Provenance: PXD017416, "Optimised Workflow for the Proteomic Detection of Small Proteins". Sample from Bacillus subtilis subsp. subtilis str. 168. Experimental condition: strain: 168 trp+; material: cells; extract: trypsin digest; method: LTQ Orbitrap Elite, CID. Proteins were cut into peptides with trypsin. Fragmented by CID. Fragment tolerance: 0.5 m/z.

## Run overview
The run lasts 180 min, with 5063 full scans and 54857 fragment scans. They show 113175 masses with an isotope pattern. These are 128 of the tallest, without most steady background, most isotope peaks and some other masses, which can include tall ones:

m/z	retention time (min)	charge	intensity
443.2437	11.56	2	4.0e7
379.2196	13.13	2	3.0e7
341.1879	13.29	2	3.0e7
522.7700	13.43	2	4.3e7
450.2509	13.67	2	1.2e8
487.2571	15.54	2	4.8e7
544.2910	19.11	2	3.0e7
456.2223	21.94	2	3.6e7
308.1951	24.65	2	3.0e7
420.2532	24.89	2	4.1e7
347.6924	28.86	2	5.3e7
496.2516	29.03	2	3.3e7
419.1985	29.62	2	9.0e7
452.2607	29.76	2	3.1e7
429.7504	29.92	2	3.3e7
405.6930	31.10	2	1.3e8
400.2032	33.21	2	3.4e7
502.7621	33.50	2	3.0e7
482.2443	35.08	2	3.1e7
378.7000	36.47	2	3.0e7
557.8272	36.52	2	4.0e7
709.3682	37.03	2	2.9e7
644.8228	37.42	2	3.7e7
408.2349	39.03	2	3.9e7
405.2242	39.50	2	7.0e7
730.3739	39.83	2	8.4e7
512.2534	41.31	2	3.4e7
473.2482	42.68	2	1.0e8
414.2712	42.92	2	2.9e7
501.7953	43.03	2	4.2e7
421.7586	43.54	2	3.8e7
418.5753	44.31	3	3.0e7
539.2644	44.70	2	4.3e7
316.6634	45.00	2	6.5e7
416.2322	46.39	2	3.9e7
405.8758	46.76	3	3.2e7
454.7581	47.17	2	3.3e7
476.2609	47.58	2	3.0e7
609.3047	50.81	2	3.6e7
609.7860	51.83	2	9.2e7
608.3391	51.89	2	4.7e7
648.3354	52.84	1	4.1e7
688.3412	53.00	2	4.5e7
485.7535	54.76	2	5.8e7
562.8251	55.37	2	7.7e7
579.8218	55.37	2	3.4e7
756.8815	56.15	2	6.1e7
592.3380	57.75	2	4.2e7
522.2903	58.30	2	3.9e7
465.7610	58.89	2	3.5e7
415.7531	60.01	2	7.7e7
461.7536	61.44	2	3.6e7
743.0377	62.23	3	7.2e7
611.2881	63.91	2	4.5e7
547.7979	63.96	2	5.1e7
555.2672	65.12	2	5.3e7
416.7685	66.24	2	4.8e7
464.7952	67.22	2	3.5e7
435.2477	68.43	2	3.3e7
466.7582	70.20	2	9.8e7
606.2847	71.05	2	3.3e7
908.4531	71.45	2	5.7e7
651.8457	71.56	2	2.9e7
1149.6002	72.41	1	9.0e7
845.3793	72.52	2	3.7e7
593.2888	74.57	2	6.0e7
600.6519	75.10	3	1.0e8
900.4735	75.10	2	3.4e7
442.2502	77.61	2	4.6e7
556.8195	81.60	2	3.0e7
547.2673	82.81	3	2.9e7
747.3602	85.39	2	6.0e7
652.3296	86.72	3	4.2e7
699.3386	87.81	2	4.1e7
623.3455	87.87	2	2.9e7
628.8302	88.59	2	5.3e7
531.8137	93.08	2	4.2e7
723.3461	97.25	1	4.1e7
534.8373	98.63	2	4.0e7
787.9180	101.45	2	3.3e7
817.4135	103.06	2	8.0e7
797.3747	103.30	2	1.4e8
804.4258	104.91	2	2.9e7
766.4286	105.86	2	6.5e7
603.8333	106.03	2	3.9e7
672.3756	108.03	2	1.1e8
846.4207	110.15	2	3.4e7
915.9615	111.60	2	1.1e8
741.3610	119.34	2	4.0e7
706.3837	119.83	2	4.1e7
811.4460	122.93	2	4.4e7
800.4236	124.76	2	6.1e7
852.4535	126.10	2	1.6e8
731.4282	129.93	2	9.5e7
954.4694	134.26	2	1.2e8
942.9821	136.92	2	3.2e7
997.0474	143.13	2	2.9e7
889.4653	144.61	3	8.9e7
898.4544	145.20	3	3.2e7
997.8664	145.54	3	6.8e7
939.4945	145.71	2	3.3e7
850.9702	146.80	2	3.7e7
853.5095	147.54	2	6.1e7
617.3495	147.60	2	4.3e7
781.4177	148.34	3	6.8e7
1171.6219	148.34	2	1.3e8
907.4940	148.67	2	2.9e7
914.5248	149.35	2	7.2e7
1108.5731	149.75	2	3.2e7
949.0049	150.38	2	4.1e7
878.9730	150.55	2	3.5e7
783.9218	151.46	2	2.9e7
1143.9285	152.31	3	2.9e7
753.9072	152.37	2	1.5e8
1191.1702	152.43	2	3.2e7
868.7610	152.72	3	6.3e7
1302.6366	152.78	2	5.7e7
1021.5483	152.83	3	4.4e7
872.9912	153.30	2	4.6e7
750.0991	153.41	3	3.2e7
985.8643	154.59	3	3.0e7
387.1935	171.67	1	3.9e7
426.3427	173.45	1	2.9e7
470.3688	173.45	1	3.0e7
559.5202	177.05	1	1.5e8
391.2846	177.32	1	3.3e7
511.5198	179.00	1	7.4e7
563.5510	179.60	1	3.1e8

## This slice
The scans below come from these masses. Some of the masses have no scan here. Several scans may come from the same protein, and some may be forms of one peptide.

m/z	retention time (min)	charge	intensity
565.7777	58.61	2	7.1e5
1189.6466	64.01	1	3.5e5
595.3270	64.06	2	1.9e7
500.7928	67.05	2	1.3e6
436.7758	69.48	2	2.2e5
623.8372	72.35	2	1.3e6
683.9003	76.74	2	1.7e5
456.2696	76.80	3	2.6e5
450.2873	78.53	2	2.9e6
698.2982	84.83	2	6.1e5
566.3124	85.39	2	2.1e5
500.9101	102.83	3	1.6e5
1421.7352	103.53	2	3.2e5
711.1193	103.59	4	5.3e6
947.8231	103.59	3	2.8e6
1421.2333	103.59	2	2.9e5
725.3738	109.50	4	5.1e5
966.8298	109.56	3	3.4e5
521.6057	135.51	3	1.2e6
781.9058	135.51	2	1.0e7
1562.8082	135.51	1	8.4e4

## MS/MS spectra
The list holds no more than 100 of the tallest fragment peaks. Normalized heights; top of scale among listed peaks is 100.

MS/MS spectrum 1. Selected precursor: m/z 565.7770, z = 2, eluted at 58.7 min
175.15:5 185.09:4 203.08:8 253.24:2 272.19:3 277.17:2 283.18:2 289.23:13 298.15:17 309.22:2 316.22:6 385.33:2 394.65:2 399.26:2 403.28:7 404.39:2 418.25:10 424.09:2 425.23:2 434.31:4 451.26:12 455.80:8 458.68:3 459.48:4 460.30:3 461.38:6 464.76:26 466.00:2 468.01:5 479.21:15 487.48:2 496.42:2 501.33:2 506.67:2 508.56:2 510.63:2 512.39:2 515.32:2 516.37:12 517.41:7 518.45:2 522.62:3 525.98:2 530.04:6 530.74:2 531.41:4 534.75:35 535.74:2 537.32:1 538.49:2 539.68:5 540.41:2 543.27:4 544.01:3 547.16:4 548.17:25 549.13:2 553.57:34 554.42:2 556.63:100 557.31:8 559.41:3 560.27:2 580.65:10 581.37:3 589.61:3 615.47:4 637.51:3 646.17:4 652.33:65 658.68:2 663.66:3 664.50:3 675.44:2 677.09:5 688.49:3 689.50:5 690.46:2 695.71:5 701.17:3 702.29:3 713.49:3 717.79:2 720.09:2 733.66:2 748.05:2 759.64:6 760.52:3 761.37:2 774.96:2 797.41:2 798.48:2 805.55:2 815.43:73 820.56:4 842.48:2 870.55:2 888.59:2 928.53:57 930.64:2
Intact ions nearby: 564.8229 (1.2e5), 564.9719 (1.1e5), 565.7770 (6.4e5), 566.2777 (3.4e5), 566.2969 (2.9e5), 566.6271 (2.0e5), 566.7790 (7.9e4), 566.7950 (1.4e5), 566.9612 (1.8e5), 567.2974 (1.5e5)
Fragment ions:
mz,ion
289.23,y(2) +NR
418.25,y(3) +E
652.33,y(5) +SF
815.43,y(6) +Y
928.53,y(7) +L
464.76,y(7) 2+
203.08,b(2) +TT
316.22,b(3) +L
479.21,b(4) +Y
713.49,b(6) +SF
272.19,y(2)-NH3
185.09,b(2)-H2O
298.15,b(3)-H2O
451.26,a(4)
548.17,b(5)-H2O or y(4)-NH3
556.63,p-H2O 2+
Assignment: TTLYSFENR (near certain, 99%)
Source protein: Adapter protein MecA 1 (mecA, P37958)

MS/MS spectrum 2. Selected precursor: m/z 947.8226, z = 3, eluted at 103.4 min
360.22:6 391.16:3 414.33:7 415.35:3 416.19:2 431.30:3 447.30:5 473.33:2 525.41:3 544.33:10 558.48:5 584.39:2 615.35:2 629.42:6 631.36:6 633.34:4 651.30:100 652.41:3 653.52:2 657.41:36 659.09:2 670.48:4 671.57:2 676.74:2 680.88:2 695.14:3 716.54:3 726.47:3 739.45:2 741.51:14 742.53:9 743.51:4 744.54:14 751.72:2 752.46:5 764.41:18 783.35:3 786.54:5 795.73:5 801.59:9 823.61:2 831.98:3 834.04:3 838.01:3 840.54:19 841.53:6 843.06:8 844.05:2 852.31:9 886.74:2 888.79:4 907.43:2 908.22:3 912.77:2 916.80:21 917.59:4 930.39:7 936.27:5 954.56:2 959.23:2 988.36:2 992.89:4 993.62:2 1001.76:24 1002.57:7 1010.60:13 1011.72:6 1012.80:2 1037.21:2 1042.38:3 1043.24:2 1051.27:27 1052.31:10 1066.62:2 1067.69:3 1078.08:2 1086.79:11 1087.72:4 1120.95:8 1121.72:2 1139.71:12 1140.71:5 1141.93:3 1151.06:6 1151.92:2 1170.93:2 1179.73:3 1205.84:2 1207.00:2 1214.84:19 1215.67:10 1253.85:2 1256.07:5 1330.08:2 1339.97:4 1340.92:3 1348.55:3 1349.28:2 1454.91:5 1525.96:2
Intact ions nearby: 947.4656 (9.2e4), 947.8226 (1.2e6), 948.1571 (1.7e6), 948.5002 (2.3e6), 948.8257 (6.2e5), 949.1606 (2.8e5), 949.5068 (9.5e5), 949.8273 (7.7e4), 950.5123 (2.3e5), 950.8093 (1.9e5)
Fragment ions:
mz,ion
414.33,y(4)
670.48,y(6) +QQ
741.51,y(7) +A
840.54,y(8) +V
1010.60,y(10) +GL
1139.71,y(11) +E
1454.91,y(14) +DSL
1525.96,y(15) +A
831.98,y(16) 2+ +H
739.45,b(8)
1179.73,b(12)
852.31,b(17) 2+
916.80,b(18) 2+ +E
1051.27,b(21) 2+ +GLV
1086.79,b(22) 2+ +A
1214.84,b(24) 2+ +QQ
525.41,y(5)-NH3
1001.76,y(19) 2+ or b(20) 2+
671.57,y(6) isotope
841.53,y(8) isotope
1011.72,y(10) isotope
1140.71,y(11) isotope
Assignment: SPFGGGVHTPELHADSLEGLVAQQPGIK (near certain, 99%)
Source protein: Pyruvate dehydrogenase E1 component subunit beta (pdhB, P21882)

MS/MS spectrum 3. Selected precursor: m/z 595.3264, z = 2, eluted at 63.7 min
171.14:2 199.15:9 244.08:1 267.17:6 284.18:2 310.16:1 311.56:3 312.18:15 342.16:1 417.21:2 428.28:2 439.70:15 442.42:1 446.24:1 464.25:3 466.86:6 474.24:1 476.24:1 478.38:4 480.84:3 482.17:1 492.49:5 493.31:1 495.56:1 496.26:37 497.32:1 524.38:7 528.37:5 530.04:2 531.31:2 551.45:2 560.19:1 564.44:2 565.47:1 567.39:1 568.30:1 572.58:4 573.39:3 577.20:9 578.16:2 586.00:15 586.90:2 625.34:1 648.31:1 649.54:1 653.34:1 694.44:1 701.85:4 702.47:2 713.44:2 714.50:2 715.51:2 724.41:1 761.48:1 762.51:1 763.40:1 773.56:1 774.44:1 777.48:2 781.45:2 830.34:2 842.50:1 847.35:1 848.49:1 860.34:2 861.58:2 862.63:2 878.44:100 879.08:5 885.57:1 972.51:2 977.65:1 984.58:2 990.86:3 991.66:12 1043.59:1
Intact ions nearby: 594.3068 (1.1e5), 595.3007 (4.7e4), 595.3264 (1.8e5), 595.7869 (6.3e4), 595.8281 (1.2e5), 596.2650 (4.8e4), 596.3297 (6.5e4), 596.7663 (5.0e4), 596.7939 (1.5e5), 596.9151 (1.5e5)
Fragment ions:
mz,ion
496.26,y(4)
878.44,y(8)
439.70,y(8) 2+
991.66,y(9) +I
199.15,b(2) +VV
312.18,b(3) +I
171.14,a(2)
284.18,a(3)
586.00,p-H2O 2+
497.32,y(4) isotope
Assignment: VVIPSTPYDAK (near certain, 99%)
Source protein: Pyruvate dehydrogenase E1 component subunit beta (pdhB, P21882)

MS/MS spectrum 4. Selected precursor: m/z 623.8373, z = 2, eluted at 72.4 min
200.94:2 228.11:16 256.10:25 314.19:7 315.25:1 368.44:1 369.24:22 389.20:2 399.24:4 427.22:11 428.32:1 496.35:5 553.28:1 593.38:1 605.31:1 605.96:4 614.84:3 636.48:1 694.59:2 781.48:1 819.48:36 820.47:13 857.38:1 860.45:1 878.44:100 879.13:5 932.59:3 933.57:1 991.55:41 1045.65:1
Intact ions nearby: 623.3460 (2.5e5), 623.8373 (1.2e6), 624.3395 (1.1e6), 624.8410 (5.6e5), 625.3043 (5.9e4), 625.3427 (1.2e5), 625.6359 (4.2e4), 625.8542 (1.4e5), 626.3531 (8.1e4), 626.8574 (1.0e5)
Relative to scan 3, the neutral mass is about 57.02 Da heavier. Recurring here: that scan's y(4), y(8) and y(9). Moved by the same mass: that scan's b(2) to 256.10, b(3) to 369.24.
Fragment ions:
mz,ion
496.35,y(4)
878.44,y(8)
991.55,y(9) +I
256.10,b(2) +(+57.02)-VV
369.24,b(3) +I
228.11,a(2)
614.84,p-H2O 2+
Assignment: (+57.02)-VVIPSTPYDAK (likely, 65%)
Source protein: Pyruvate dehydrogenase E1 component subunit beta (pdhB, P21882), if the peptide is right

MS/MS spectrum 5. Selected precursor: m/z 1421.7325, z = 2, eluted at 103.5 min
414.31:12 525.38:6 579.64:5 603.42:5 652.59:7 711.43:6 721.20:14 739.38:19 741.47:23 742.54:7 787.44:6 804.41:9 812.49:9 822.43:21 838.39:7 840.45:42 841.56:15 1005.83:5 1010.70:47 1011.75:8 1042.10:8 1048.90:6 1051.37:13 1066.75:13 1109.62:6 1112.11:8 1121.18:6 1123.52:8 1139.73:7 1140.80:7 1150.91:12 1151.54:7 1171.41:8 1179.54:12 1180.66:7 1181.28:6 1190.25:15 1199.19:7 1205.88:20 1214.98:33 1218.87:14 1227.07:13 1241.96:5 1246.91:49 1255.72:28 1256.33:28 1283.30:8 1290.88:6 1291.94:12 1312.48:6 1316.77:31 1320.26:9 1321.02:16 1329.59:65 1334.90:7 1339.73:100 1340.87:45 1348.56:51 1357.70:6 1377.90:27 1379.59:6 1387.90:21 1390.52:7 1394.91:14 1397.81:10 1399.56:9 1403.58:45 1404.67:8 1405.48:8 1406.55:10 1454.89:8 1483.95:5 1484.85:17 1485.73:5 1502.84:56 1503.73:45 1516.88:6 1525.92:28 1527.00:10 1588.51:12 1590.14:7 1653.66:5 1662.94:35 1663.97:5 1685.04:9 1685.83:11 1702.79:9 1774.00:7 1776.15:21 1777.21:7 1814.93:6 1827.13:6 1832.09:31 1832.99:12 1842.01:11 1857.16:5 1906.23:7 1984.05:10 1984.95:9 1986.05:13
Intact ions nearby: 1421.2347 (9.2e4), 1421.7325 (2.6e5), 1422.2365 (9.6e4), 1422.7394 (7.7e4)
Fragment ions:
mz,ion
414.31,y(4)
741.47,y(7) +AQQ
1010.70,y(10) +GLV
1139.73,y(11) +E
1339.73,y(13) +SL
1454.89,y(14) +D
1525.92,y(15) +A
1662.94,y(16) +H
1776.15,y(17) +L
1255.72,y(25) 2+
1329.59,y(26) 2+ +F
1377.90,y(27) 2+ +P
739.38,b(8)
840.45,b(9) +T
1066.75,b(11) +PE
1179.54,b(12) +L
1316.77,b(13) +H
1387.90,b(14) +A
1502.84,b(15) +D
1702.79,b(17) +SL
1832.09,b(18) +E
1150.91,b(23) 2+
1214.98,b(24) 2+ +Q
1291.94,b(26) 2+ +PG
1348.56,b(27) 2+ +I
525.38,y(5)-NH3
652.59,y(6)-H2O
1246.91,y(25)-H2O 2+
1320.26,y(26)-H2O 2+
822.43,b(9)-H2O
1484.85,b(15)-H2O
1814.93,b(18)-NH3
1984.05,b(20)-H2O
711.43,a(8)
812.49,a(9)
742.54,y(7) isotope
841.56,b(9) isotope
1011.75,y(10) isotope
1180.66,b(12) isotope
1340.87,y(13) isotope
1485.73,b(15)-H2O isotope
1503.73,b(15) isotope
1527.00,y(15) isotope
1663.97,y(16) isotope
1777.21,y(17) isotope
1832.99,b(18) isotope
1984.95,b(20)-H2O isotope
Assignment: SPFGGGVHTPELHADSLEGLVAQQPGIK isolated at M+1 (near certain, 98%)
Source protein: Pyruvate dehydrogenase E1 component subunit beta (pdhB, P21882)

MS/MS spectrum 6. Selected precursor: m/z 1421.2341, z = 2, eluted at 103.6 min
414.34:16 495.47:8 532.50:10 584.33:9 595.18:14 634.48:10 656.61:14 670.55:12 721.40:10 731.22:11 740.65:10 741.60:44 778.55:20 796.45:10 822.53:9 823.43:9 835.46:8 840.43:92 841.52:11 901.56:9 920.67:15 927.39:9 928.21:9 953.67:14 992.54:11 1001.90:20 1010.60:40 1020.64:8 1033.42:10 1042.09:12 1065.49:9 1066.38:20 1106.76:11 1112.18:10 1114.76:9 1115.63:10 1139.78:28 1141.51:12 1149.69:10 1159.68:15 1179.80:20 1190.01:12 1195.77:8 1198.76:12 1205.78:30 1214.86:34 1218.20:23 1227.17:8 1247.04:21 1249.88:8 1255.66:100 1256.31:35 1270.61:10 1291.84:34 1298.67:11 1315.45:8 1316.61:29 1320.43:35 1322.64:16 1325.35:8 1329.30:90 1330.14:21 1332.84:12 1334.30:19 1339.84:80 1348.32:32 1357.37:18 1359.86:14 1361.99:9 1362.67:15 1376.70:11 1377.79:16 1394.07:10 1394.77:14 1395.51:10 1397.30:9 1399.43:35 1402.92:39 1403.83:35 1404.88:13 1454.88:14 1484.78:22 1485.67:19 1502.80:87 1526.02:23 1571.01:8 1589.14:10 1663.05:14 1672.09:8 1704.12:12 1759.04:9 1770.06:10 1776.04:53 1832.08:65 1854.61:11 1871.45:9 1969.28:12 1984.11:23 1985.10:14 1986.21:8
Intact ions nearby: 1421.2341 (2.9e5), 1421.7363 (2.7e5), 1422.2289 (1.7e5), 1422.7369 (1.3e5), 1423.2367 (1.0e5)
The same neutral mass as scan 2, in a different charge state and at about the same time. Shared peaks include scan 2's b(24) 2+, y(4), y(6), y(7), y(10), y(11), y(14) and y(15).
Fragment ions:
mz,ion
414.34,y(4)
670.55,y(6) +QQ
741.60,y(7) +A
953.67,y(9) +LV
1010.60,y(10) +G
1139.78,y(11) +E
1339.84,y(13) +SL
1454.88,y(14) +D
1526.02,y(15) +A
1663.05,y(16) +H
1776.04,y(17) +L
1198.76,y(23) 2+
1227.17,y(24) 2+ +G
1255.66,y(25) 2+ +G
1329.30,y(26) 2+ +F
1377.79,y(27) 2+ +P
1066.38,b(11)
1179.80,b(12) +L
1316.61,b(13) +H
1502.80,b(15) +AD
1832.08,b(18) +SLE
1214.86,b(24) 2+
1291.84,b(26) 2+ +PG
1348.32,b(27) 2+ +I
1759.04,y(17)-NH3
1320.43,y(26)-H2O 2+
584.33,b(7)-H2O
721.40,b(8)-H2O
1298.67,b(13)-H2O
1484.78,b(15)-H2O
822.53,b(9)-H2O or y(8)-H2O
840.43,b(9) or y(8)
1001.90,y(19) 2+ or b(20) 2+
1984.11,b(20)-H2O or y(19)-H2O
1485.67,b(15)-H2O isotope
Assignment: SPFGGGVHTPELHADSLEGLVAQQPGIK (near certain, 99%)
Source protein: Pyruvate dehydrogenase E1 component subunit beta (pdhB, P21882)

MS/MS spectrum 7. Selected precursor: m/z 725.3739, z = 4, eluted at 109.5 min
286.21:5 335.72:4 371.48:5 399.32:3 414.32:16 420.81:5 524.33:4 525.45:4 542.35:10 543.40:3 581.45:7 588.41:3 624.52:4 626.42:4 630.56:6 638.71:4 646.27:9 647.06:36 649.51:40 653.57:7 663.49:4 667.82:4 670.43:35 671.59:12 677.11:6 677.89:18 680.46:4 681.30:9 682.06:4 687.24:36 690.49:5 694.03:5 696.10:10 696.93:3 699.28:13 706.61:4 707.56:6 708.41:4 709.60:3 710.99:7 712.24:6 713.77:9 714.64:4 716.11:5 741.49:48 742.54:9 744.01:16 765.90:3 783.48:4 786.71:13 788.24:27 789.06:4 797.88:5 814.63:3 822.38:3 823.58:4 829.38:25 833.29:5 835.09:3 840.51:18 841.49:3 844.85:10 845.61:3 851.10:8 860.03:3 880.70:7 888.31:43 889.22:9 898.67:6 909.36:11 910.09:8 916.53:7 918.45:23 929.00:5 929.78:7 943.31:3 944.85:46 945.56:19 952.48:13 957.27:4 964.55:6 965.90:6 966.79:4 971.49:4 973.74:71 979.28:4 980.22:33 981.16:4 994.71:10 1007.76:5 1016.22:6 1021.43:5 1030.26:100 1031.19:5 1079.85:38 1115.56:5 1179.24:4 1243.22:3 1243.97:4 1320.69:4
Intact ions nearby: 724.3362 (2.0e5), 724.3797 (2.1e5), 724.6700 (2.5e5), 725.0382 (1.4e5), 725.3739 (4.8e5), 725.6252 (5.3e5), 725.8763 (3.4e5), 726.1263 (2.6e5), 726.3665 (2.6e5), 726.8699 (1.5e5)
Fragment ions: nothing assigned
Assignment: unknown

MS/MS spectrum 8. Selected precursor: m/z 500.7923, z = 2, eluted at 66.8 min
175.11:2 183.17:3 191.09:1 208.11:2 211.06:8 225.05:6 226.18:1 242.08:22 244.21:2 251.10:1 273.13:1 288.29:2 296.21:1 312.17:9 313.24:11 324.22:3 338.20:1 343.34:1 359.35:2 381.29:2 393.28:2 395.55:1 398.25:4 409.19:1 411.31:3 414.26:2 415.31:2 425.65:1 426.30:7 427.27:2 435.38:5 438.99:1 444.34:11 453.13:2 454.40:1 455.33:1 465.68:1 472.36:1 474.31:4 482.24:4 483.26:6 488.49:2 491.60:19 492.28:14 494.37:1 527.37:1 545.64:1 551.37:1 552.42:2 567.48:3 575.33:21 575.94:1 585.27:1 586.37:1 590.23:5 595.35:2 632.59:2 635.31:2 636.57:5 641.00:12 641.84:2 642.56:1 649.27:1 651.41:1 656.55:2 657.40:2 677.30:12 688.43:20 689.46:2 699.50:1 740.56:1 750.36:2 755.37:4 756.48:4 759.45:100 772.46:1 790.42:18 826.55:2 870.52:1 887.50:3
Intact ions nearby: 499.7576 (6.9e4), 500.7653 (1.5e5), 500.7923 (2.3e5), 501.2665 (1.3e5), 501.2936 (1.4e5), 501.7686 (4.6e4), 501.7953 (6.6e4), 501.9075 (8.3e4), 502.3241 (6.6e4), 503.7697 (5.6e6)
Fragment ions:
mz,ion
359.35,y(3) +ALR
474.31,y(4) +D
575.33,y(5) +T
688.43,y(6) +I
759.45,y(7) +A
887.50,y(8) +Q
444.34,y(8) 2+
242.08,b(2) +IQ
313.24,b(3) +A
426.30,b(4) +I
225.05,b(2)-NH3
398.25,a(4)
491.60,p-H2O 2+
427.27,b(4) isotope
689.46,y(6) isotope
Assignment: IQAITDALR (near certain, 99%)
Source protein: Pyruvate dehydrogenase E1 component subunit beta (pdhB, P21882)

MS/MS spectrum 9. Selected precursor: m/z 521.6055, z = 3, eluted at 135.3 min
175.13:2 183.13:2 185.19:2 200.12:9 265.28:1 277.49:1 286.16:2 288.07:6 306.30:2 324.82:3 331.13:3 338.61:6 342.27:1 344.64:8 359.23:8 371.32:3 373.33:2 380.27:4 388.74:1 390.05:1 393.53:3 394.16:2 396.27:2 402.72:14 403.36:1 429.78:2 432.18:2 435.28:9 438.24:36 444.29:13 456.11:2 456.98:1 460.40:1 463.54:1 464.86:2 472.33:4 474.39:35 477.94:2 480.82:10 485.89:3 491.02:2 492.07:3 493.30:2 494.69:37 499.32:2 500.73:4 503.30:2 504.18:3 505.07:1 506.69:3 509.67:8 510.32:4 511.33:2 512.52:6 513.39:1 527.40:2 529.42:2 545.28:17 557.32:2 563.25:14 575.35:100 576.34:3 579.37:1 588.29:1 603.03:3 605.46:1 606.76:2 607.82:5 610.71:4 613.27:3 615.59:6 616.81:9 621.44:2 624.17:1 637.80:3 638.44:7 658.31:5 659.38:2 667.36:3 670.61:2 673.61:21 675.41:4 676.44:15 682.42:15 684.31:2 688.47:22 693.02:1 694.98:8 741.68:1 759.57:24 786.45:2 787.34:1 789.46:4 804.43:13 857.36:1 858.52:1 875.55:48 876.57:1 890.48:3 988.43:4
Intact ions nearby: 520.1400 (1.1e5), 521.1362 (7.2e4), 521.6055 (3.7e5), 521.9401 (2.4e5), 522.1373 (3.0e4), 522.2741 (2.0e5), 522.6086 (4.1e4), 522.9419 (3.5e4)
Against scan 8, the neutral mass is about 562.22 Da heavier. Recurring here: scan 8's y(3), y(4), y(5), y(6), y(7) and y(8) 2+. Shifted by that mass: scan 8's b(2) to 804.43 (b(7) here), b(3) to 875.55 (b(8) here), b(4) to 988.43 (b(9) here).
Fragment ions:
mz,ion
175.13,y(1) +R
359.23,y(3) +AL
474.39,y(4) +D
575.35,y(5) +T
688.47,y(6) +I
759.57,y(7) +A
380.27,y(7) 2+
444.29,y(8) 2+ +Q
616.81,y(11) 2+ +TMI
682.42,y(12) 2+ +M
200.12,b(2) +AQ
331.13,b(3) +M
563.25,b(5) +TM
676.44,b(6) +I
804.43,b(7) +Q
402.72,b(7) 2+
875.55,b(8) +A
438.24,b(8) 2+
988.43,b(9) +I
494.69,b(9) 2+
638.44,b(12) 2+ +TDA
694.98,b(13) 2+ +L
435.28,y(8)-H2O 2+
673.61,y(12)-H2O 2+
183.13,b(2)-NH3
658.31,b(6)-H2O
545.28,b(10) 2+ or b(5)-H2O
576.34,y(5) isotope
876.57,b(8) isotope
Assignment: AQMTMIQAITDALR (near certain, 99%)
Source protein: Pyruvate dehydrogenase E1 component subunit beta (pdhB, P21882)

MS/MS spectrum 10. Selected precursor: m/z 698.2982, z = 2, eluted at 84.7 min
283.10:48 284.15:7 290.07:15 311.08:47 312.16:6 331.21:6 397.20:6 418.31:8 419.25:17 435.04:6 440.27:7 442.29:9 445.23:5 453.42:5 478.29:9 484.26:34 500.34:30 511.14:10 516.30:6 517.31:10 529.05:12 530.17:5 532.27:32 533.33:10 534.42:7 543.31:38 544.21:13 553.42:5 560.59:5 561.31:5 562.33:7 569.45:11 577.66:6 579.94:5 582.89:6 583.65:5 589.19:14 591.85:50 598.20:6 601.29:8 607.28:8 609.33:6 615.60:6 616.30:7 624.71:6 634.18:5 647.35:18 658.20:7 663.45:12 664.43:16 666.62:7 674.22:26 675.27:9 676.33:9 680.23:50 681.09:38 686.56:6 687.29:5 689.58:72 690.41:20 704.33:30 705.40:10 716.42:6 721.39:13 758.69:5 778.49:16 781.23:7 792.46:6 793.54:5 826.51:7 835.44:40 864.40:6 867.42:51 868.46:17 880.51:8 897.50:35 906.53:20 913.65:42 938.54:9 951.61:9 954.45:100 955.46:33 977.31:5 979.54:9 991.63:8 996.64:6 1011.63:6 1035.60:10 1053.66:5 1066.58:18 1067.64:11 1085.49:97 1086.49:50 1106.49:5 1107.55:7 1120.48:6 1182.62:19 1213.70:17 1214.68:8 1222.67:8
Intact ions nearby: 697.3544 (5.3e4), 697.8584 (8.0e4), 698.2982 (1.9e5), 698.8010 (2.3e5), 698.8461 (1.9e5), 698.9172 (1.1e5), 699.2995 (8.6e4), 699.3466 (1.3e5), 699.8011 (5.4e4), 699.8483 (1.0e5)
Fragment ions:
mz,ion
290.07,y(2) +DR
419.25,y(3) +E
532.27,y(4) +I
647.35,y(5) +D
704.33,y(6) +G
867.42,y(7) +Y
954.45,y(8) +S
1085.49,y(9) +M
543.31,y(9) 2+
311.08,b(2) +FY
442.29,b(3) +M
864.40,b(7)
1106.49,b(9) +IE
687.29,y(6)-NH3
511.14,b(4)-H2O
674.22,b(5)-H2O
283.10,a(2)
689.58,p-H2O 2+
533.33,y(4) isotope
675.27,b(5)-H2O isotope
705.40,y(6) isotope
868.46,y(7) isotope
955.46,y(8) isotope
1086.49,y(9) isotope
Assignment: FYMSYGDIEDR (near certain, 99%)
Source protein: Adapter protein MecA 1 (mecA, P37958)

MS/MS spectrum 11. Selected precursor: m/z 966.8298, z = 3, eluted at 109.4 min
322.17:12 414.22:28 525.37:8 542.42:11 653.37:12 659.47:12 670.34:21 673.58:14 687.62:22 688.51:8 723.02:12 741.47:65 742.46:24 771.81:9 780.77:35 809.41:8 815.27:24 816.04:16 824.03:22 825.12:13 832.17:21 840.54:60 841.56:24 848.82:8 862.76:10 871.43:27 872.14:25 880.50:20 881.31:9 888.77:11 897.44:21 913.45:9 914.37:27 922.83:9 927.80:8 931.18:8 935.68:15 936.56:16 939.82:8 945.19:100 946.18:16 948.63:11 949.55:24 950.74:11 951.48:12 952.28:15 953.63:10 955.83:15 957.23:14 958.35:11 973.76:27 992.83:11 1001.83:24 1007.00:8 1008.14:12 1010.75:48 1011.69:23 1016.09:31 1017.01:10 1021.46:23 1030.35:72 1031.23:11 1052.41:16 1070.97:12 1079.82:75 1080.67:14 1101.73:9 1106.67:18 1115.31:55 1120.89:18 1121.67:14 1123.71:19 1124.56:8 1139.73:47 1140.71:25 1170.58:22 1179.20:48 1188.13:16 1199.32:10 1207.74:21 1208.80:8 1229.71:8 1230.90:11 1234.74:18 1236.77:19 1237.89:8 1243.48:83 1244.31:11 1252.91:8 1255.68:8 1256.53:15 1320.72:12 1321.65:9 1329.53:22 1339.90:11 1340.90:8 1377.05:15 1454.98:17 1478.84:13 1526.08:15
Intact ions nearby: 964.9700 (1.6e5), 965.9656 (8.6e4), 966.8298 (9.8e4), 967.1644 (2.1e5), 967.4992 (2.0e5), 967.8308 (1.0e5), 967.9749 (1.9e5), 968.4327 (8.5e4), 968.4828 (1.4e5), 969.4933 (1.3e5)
Against scan 6, this peptide measures about 57.01 Da heavier. Shared peaks include that scan's y(7), y(9), y(10), y(11), y(13), y(14), y(25) 2+ and y(26) 2+. Shifted by that mass, divided by the ion's charge: scan 6's b(11) to 1123.71, b(12) to 1236.77, b(24) 2+ to 1243.48, b(27) 2+ to 1377.05.
Fragment ions:
mz,ion
414.22,y(4)
542.42,y(5) +Q
670.34,y(6) +Q
741.47,y(7) +A
840.54,y(8) +V
953.63,y(9) +L
1010.75,y(10) +G
1139.73,y(11) +E
1252.91,y(12) +L
1339.90,y(13) +S
1454.98,y(14) +D
832.17,y(16) 2+ +HA
888.77,y(17) 2+ +L
1001.83,y(19) 2+ +PE
1052.41,y(20) 2+ +T
1120.89,y(21) 2+ +H
1255.68,y(25) 2+
1329.53,y(26) 2+ +F
659.47,b(7)
897.44,b(9) +HT
1123.71,b(11) +PE
1236.77,b(12) +L
687.62,b(13) 2+ +H
723.02,b(14) 2+ +A
824.03,b(16) 2+ +DS
945.19,b(18) 2+ +LE
973.76,b(19) 2+ +G
1030.35,b(20) 2+ +L
1079.82,b(21) 2+ +V
1115.31,b(22) 2+ +A
1179.20,b(23) 2+ +Q
1243.48,b(24) 2+ +Q
1377.05,b(27) 2+ +PGI
525.37,y(5)-NH3
653.37,y(6)-NH3
780.77,b(15) 2+ or y(22) 3+
742.46,y(7) isotope
841.56,y(8) isotope
1011.69,y(10) isotope
1124.56,b(11) isotope
1140.71,y(11) isotope
1237.89,b(12) isotope
1340.90,y(13) isotope
Assignment: (+57.02)-SPFGGGVHTPELHADSLEGLVAQQPGIK (toss-up, 60%)
Source protein: Pyruvate dehydrogenase E1 component subunit beta (pdhB, P21882), if the peptide is right

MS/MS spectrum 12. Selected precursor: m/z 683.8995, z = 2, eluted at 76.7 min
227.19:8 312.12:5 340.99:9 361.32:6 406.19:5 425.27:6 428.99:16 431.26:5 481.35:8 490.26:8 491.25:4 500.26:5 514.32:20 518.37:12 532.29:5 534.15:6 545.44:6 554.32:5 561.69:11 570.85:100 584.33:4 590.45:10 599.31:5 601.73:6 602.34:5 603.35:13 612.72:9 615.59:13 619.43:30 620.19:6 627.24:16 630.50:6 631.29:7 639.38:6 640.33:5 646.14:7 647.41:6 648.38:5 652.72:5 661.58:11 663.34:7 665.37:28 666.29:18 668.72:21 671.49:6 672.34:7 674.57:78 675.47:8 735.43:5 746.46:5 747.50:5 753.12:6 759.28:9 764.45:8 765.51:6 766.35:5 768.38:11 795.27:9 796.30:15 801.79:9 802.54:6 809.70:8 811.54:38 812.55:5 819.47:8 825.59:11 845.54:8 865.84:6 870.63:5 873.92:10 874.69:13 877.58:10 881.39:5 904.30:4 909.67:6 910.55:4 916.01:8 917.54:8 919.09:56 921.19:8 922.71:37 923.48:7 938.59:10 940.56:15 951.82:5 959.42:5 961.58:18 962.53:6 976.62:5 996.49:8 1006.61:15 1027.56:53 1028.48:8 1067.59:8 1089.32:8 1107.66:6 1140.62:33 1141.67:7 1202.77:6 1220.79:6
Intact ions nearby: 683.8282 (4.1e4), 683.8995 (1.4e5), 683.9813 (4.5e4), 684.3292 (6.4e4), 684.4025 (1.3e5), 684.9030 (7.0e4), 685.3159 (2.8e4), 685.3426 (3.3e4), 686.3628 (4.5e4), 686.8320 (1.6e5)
Fragment ions:
mz,ion
361.32,y(3) +TIK
490.26,y(4) +E
603.35,y(5) +L
674.57,y(6) +A
811.54,y(7) +H
940.56,y(8) +E
1027.56,y(9) +S
514.32,y(9) 2+
1140.62,y(10) +I
570.85,y(10) 2+
227.19,b(2) +LI
764.45,b(7)
877.58,b(8) +L
1006.61,b(9) +E
1107.66,b(10) +T
1220.79,b(11) +I
746.46,b(7)-H2O
1202.77,b(11)-H2O
812.55,y(7) isotope
1028.48,y(9) isotope
1141.67,y(10) isotope
Assignment: LIISEHALETIK (near certain, 99%)
Source protein: Adapter protein MecA 1 (mecA, P37958)

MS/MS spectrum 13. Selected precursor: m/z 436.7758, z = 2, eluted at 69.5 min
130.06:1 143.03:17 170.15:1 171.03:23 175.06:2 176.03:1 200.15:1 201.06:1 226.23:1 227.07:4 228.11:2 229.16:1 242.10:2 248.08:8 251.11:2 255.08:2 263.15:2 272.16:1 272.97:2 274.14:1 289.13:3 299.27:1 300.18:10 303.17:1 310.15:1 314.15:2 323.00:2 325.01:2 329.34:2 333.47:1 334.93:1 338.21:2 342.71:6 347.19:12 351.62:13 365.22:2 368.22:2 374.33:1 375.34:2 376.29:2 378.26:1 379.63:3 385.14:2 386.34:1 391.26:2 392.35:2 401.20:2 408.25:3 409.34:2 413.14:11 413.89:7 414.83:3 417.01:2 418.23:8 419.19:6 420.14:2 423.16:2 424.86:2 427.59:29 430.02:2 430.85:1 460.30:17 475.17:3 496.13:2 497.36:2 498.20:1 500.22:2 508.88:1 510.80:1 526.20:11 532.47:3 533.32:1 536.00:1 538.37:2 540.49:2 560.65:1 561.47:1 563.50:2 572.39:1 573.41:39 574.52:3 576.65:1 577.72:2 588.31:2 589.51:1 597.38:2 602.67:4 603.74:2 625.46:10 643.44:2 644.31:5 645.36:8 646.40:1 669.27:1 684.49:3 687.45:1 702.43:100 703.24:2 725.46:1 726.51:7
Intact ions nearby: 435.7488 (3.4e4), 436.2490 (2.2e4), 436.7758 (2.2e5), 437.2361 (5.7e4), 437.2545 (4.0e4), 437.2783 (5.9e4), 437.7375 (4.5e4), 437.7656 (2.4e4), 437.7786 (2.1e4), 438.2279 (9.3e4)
Fragment ions:
mz,ion
248.08,y(2) +TK
347.19,y(3) +V
460.30,y(4) +I
573.41,y(5) +I
702.43,y(6) +E
351.62,y(6) 2+
171.03,b(2) +GL
300.18,b(3) +E
413.14,b(4) +I
526.20,b(5) +I
625.46,b(6) +V
726.51,b(7) +T
684.49,y(6)-H2O
143.03,a(2)
427.59,p-H2O 2+
574.52,y(5) isotope
703.24,y(6) isotope
Assignment: GLEIIVTK (near certain, 99%)
Source protein: Adapter protein MecA 1 (mecA, P37958)

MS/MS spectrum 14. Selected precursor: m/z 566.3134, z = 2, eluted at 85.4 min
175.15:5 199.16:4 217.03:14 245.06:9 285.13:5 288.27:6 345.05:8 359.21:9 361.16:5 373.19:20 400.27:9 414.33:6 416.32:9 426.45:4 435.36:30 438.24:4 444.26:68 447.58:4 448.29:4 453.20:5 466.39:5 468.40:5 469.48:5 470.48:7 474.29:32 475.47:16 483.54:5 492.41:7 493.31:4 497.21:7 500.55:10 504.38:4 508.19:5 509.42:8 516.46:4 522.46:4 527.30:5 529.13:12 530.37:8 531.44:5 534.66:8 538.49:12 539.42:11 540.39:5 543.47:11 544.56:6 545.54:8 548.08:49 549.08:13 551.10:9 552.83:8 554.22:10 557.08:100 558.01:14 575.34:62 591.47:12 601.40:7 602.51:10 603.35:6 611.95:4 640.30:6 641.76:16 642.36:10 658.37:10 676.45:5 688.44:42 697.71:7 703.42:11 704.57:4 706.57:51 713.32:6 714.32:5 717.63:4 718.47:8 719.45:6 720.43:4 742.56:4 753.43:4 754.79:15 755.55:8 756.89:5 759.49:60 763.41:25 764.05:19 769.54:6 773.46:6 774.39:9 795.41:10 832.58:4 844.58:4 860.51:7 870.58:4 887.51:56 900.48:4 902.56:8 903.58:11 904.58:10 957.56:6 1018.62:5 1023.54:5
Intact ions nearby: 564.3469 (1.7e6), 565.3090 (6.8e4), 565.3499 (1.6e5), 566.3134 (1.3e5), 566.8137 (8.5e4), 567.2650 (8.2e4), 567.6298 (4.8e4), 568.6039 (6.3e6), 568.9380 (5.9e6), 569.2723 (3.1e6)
Compared with scan 8, this peptide measures about 131.04 Da heavier. Recurring here: scan 8's y(3), y(4), y(5), y(6), y(7) and y(8). Shifted by that mass: that scan's b(2) to 373.19 (b(3) here), b(3) to 444.26 (b(4) here).
Fragment ions:
mz,ion
175.15,y(1) +R
288.27,y(2) +L
359.21,y(3) +A
474.29,y(4) +D
575.34,y(5) +T
688.44,y(6) +I
759.49,y(7) +A
887.51,y(8) +Q
245.06,b(2) +MI
373.19,b(3) +Q
444.26,b(4) +A
658.37,b(6) +IT
773.46,b(7) +D
844.58,b(8) +A
957.56,b(9) +L
640.30,b(6)-H2O
217.03,a(2)
416.32,a(4)
557.08,p-H2O 2+
Assignment: MIQAITDALR (near certain, 99%)
Source protein: Pyruvate dehydrogenase E1 component subunit beta (pdhB, P21882)

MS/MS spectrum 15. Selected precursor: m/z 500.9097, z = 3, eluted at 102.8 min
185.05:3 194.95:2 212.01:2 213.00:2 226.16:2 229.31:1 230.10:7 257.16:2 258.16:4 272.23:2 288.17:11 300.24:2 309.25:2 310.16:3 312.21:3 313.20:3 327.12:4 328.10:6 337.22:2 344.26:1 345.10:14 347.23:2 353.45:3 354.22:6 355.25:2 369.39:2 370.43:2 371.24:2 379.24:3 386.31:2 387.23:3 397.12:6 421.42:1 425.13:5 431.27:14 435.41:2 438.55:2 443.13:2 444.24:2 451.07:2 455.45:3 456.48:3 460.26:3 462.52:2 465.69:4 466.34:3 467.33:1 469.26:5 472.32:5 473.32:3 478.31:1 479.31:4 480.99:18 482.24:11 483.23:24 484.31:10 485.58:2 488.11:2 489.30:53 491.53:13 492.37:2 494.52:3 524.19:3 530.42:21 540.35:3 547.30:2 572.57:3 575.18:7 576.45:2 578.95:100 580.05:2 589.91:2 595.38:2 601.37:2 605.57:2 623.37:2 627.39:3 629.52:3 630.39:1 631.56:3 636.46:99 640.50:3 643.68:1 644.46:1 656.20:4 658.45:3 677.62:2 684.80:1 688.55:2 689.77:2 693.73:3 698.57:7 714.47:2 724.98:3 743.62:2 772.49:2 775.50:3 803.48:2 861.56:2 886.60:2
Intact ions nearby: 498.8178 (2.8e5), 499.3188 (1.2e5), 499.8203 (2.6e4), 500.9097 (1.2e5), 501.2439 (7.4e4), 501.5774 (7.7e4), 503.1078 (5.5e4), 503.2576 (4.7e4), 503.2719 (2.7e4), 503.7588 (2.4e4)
Fragment ions:
mz,ion
601.37,y(4)
861.56,y(6) +FL
431.27,y(6) 2+
288.17,y(6) 3+
480.99,y(7) 2+ +V
530.42,y(8) 2+ +V
578.95,y(9) 2+ +P
636.46,y(10) 2+ +D
230.10,b(2) +DN
345.10,b(3) +D
Assignment: DNDPVVFLEH(+57.02)MK (toss-up, 60%) or DNDPVVFLEHM(+57.02)K (long shot, 10%)
Too few site-determining ions to place the modification firmly.
Source protein: Pyruvate dehydrogenase E1 component subunit beta (pdhB, P21882), if the peptide is right

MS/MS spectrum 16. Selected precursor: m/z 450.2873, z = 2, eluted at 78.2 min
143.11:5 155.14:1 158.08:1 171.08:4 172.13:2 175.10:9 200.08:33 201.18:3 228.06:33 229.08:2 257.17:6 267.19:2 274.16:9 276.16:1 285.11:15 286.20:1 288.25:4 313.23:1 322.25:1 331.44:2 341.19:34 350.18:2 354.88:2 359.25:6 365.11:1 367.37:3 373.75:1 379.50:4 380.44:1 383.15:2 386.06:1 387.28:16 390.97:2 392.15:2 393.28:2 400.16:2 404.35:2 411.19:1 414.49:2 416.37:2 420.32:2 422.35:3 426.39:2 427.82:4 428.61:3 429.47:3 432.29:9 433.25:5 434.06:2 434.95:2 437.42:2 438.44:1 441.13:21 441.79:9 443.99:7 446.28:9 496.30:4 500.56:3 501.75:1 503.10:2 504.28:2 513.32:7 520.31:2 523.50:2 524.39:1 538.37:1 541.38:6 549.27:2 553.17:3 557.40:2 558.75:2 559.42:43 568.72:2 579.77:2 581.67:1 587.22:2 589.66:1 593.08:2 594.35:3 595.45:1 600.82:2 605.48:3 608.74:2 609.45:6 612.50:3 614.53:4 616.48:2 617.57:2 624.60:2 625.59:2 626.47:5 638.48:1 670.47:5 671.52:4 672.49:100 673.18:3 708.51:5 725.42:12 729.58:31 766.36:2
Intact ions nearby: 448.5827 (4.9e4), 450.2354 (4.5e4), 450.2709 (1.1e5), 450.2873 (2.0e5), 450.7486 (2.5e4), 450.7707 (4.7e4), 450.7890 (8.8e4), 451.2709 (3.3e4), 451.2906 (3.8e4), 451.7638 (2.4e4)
Fragment ions:
mz,ion
175.10,y(1) +R
288.25,y(2) +I
359.25,y(3) +A
446.28,y(4) +S
559.42,y(5) +I
672.49,y(6) +L
228.06,b(2) +(+57.02)-GL
341.19,b(3) +L
612.50,b(6) +ISA
725.42,b(7) +I
594.35,b(6)-H2O
200.08,a(2)
513.32,a(5)
441.13,p-H2O 2+
595.45,b(6)-H2O isotope
Assignment: (+57.02)-GLLISAIR (likely, 70%)
Source protein: Pyruvate dehydrogenase E1 component subunit beta (pdhB, P21882), if the peptide is right

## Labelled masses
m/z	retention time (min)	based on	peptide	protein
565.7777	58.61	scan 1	TTLYSFENR	mecA
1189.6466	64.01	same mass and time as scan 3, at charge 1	VVIPSTPYDAK	pdhB
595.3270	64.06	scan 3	VVIPSTPYDAK	pdhB
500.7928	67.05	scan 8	IQAITDALR	pdhB
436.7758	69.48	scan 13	GLEIIVTK	mecA
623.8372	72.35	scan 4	(+57.02)-VVIPSTPYDAK (uncertain)	pdhB, if the peptide is right
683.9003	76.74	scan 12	LIISEHALETIK	mecA
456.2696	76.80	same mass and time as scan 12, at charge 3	LIISEHALETIK	mecA
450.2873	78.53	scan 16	(+57.02)-GLLISAIR (uncertain)	pdhB, if the peptide is right
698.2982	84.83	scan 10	FYMSYGDIEDR	mecA
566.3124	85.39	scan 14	MIQAITDALR	pdhB
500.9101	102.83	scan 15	DNDPVVFLEH(+57.02)MK (uncertain)	pdhB, if the peptide is right
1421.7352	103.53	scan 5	SPFGGGVHTPELHADSLEGLVAQQPGIK isolated at M+1	pdhB
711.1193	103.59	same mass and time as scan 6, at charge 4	SPFGGGVHTPELHADSLEGLVAQQPGIK	pdhB
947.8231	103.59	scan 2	SPFGGGVHTPELHADSLEGLVAQQPGIK	pdhB
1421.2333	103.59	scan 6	SPFGGGVHTPELHADSLEGLVAQQPGIK	pdhB
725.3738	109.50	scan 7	no label	-
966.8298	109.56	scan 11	(+57.02)-SPFGGGVHTPELHADSLEGLVAQQPGIK (uncertain)	pdhB, if the peptide is right
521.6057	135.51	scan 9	AQMTMIQAITDALR	pdhB
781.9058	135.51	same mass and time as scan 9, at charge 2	AQMTMIQAITDALR	pdhB
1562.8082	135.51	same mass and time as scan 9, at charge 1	AQMTMIQAITDALR	pdhB

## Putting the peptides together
- Scans 1, 10, 12 and 13: 4 peptides of Adapter protein MecA 1 (mecA, P37958). These scans cover residues 13-23, 70-77, 152-160 and 202-213 of its 218 residues.
- Scans 2, 3, 5, 6, 8, 9 and 14: 5 peptides of Pyruvate dehydrogenase E1 component subunit beta (pdhB, P21882). These scans cover residues 2-15 and 117-155 of its 325 residues. Scans 4, 11, 15 and 16 may belong here too.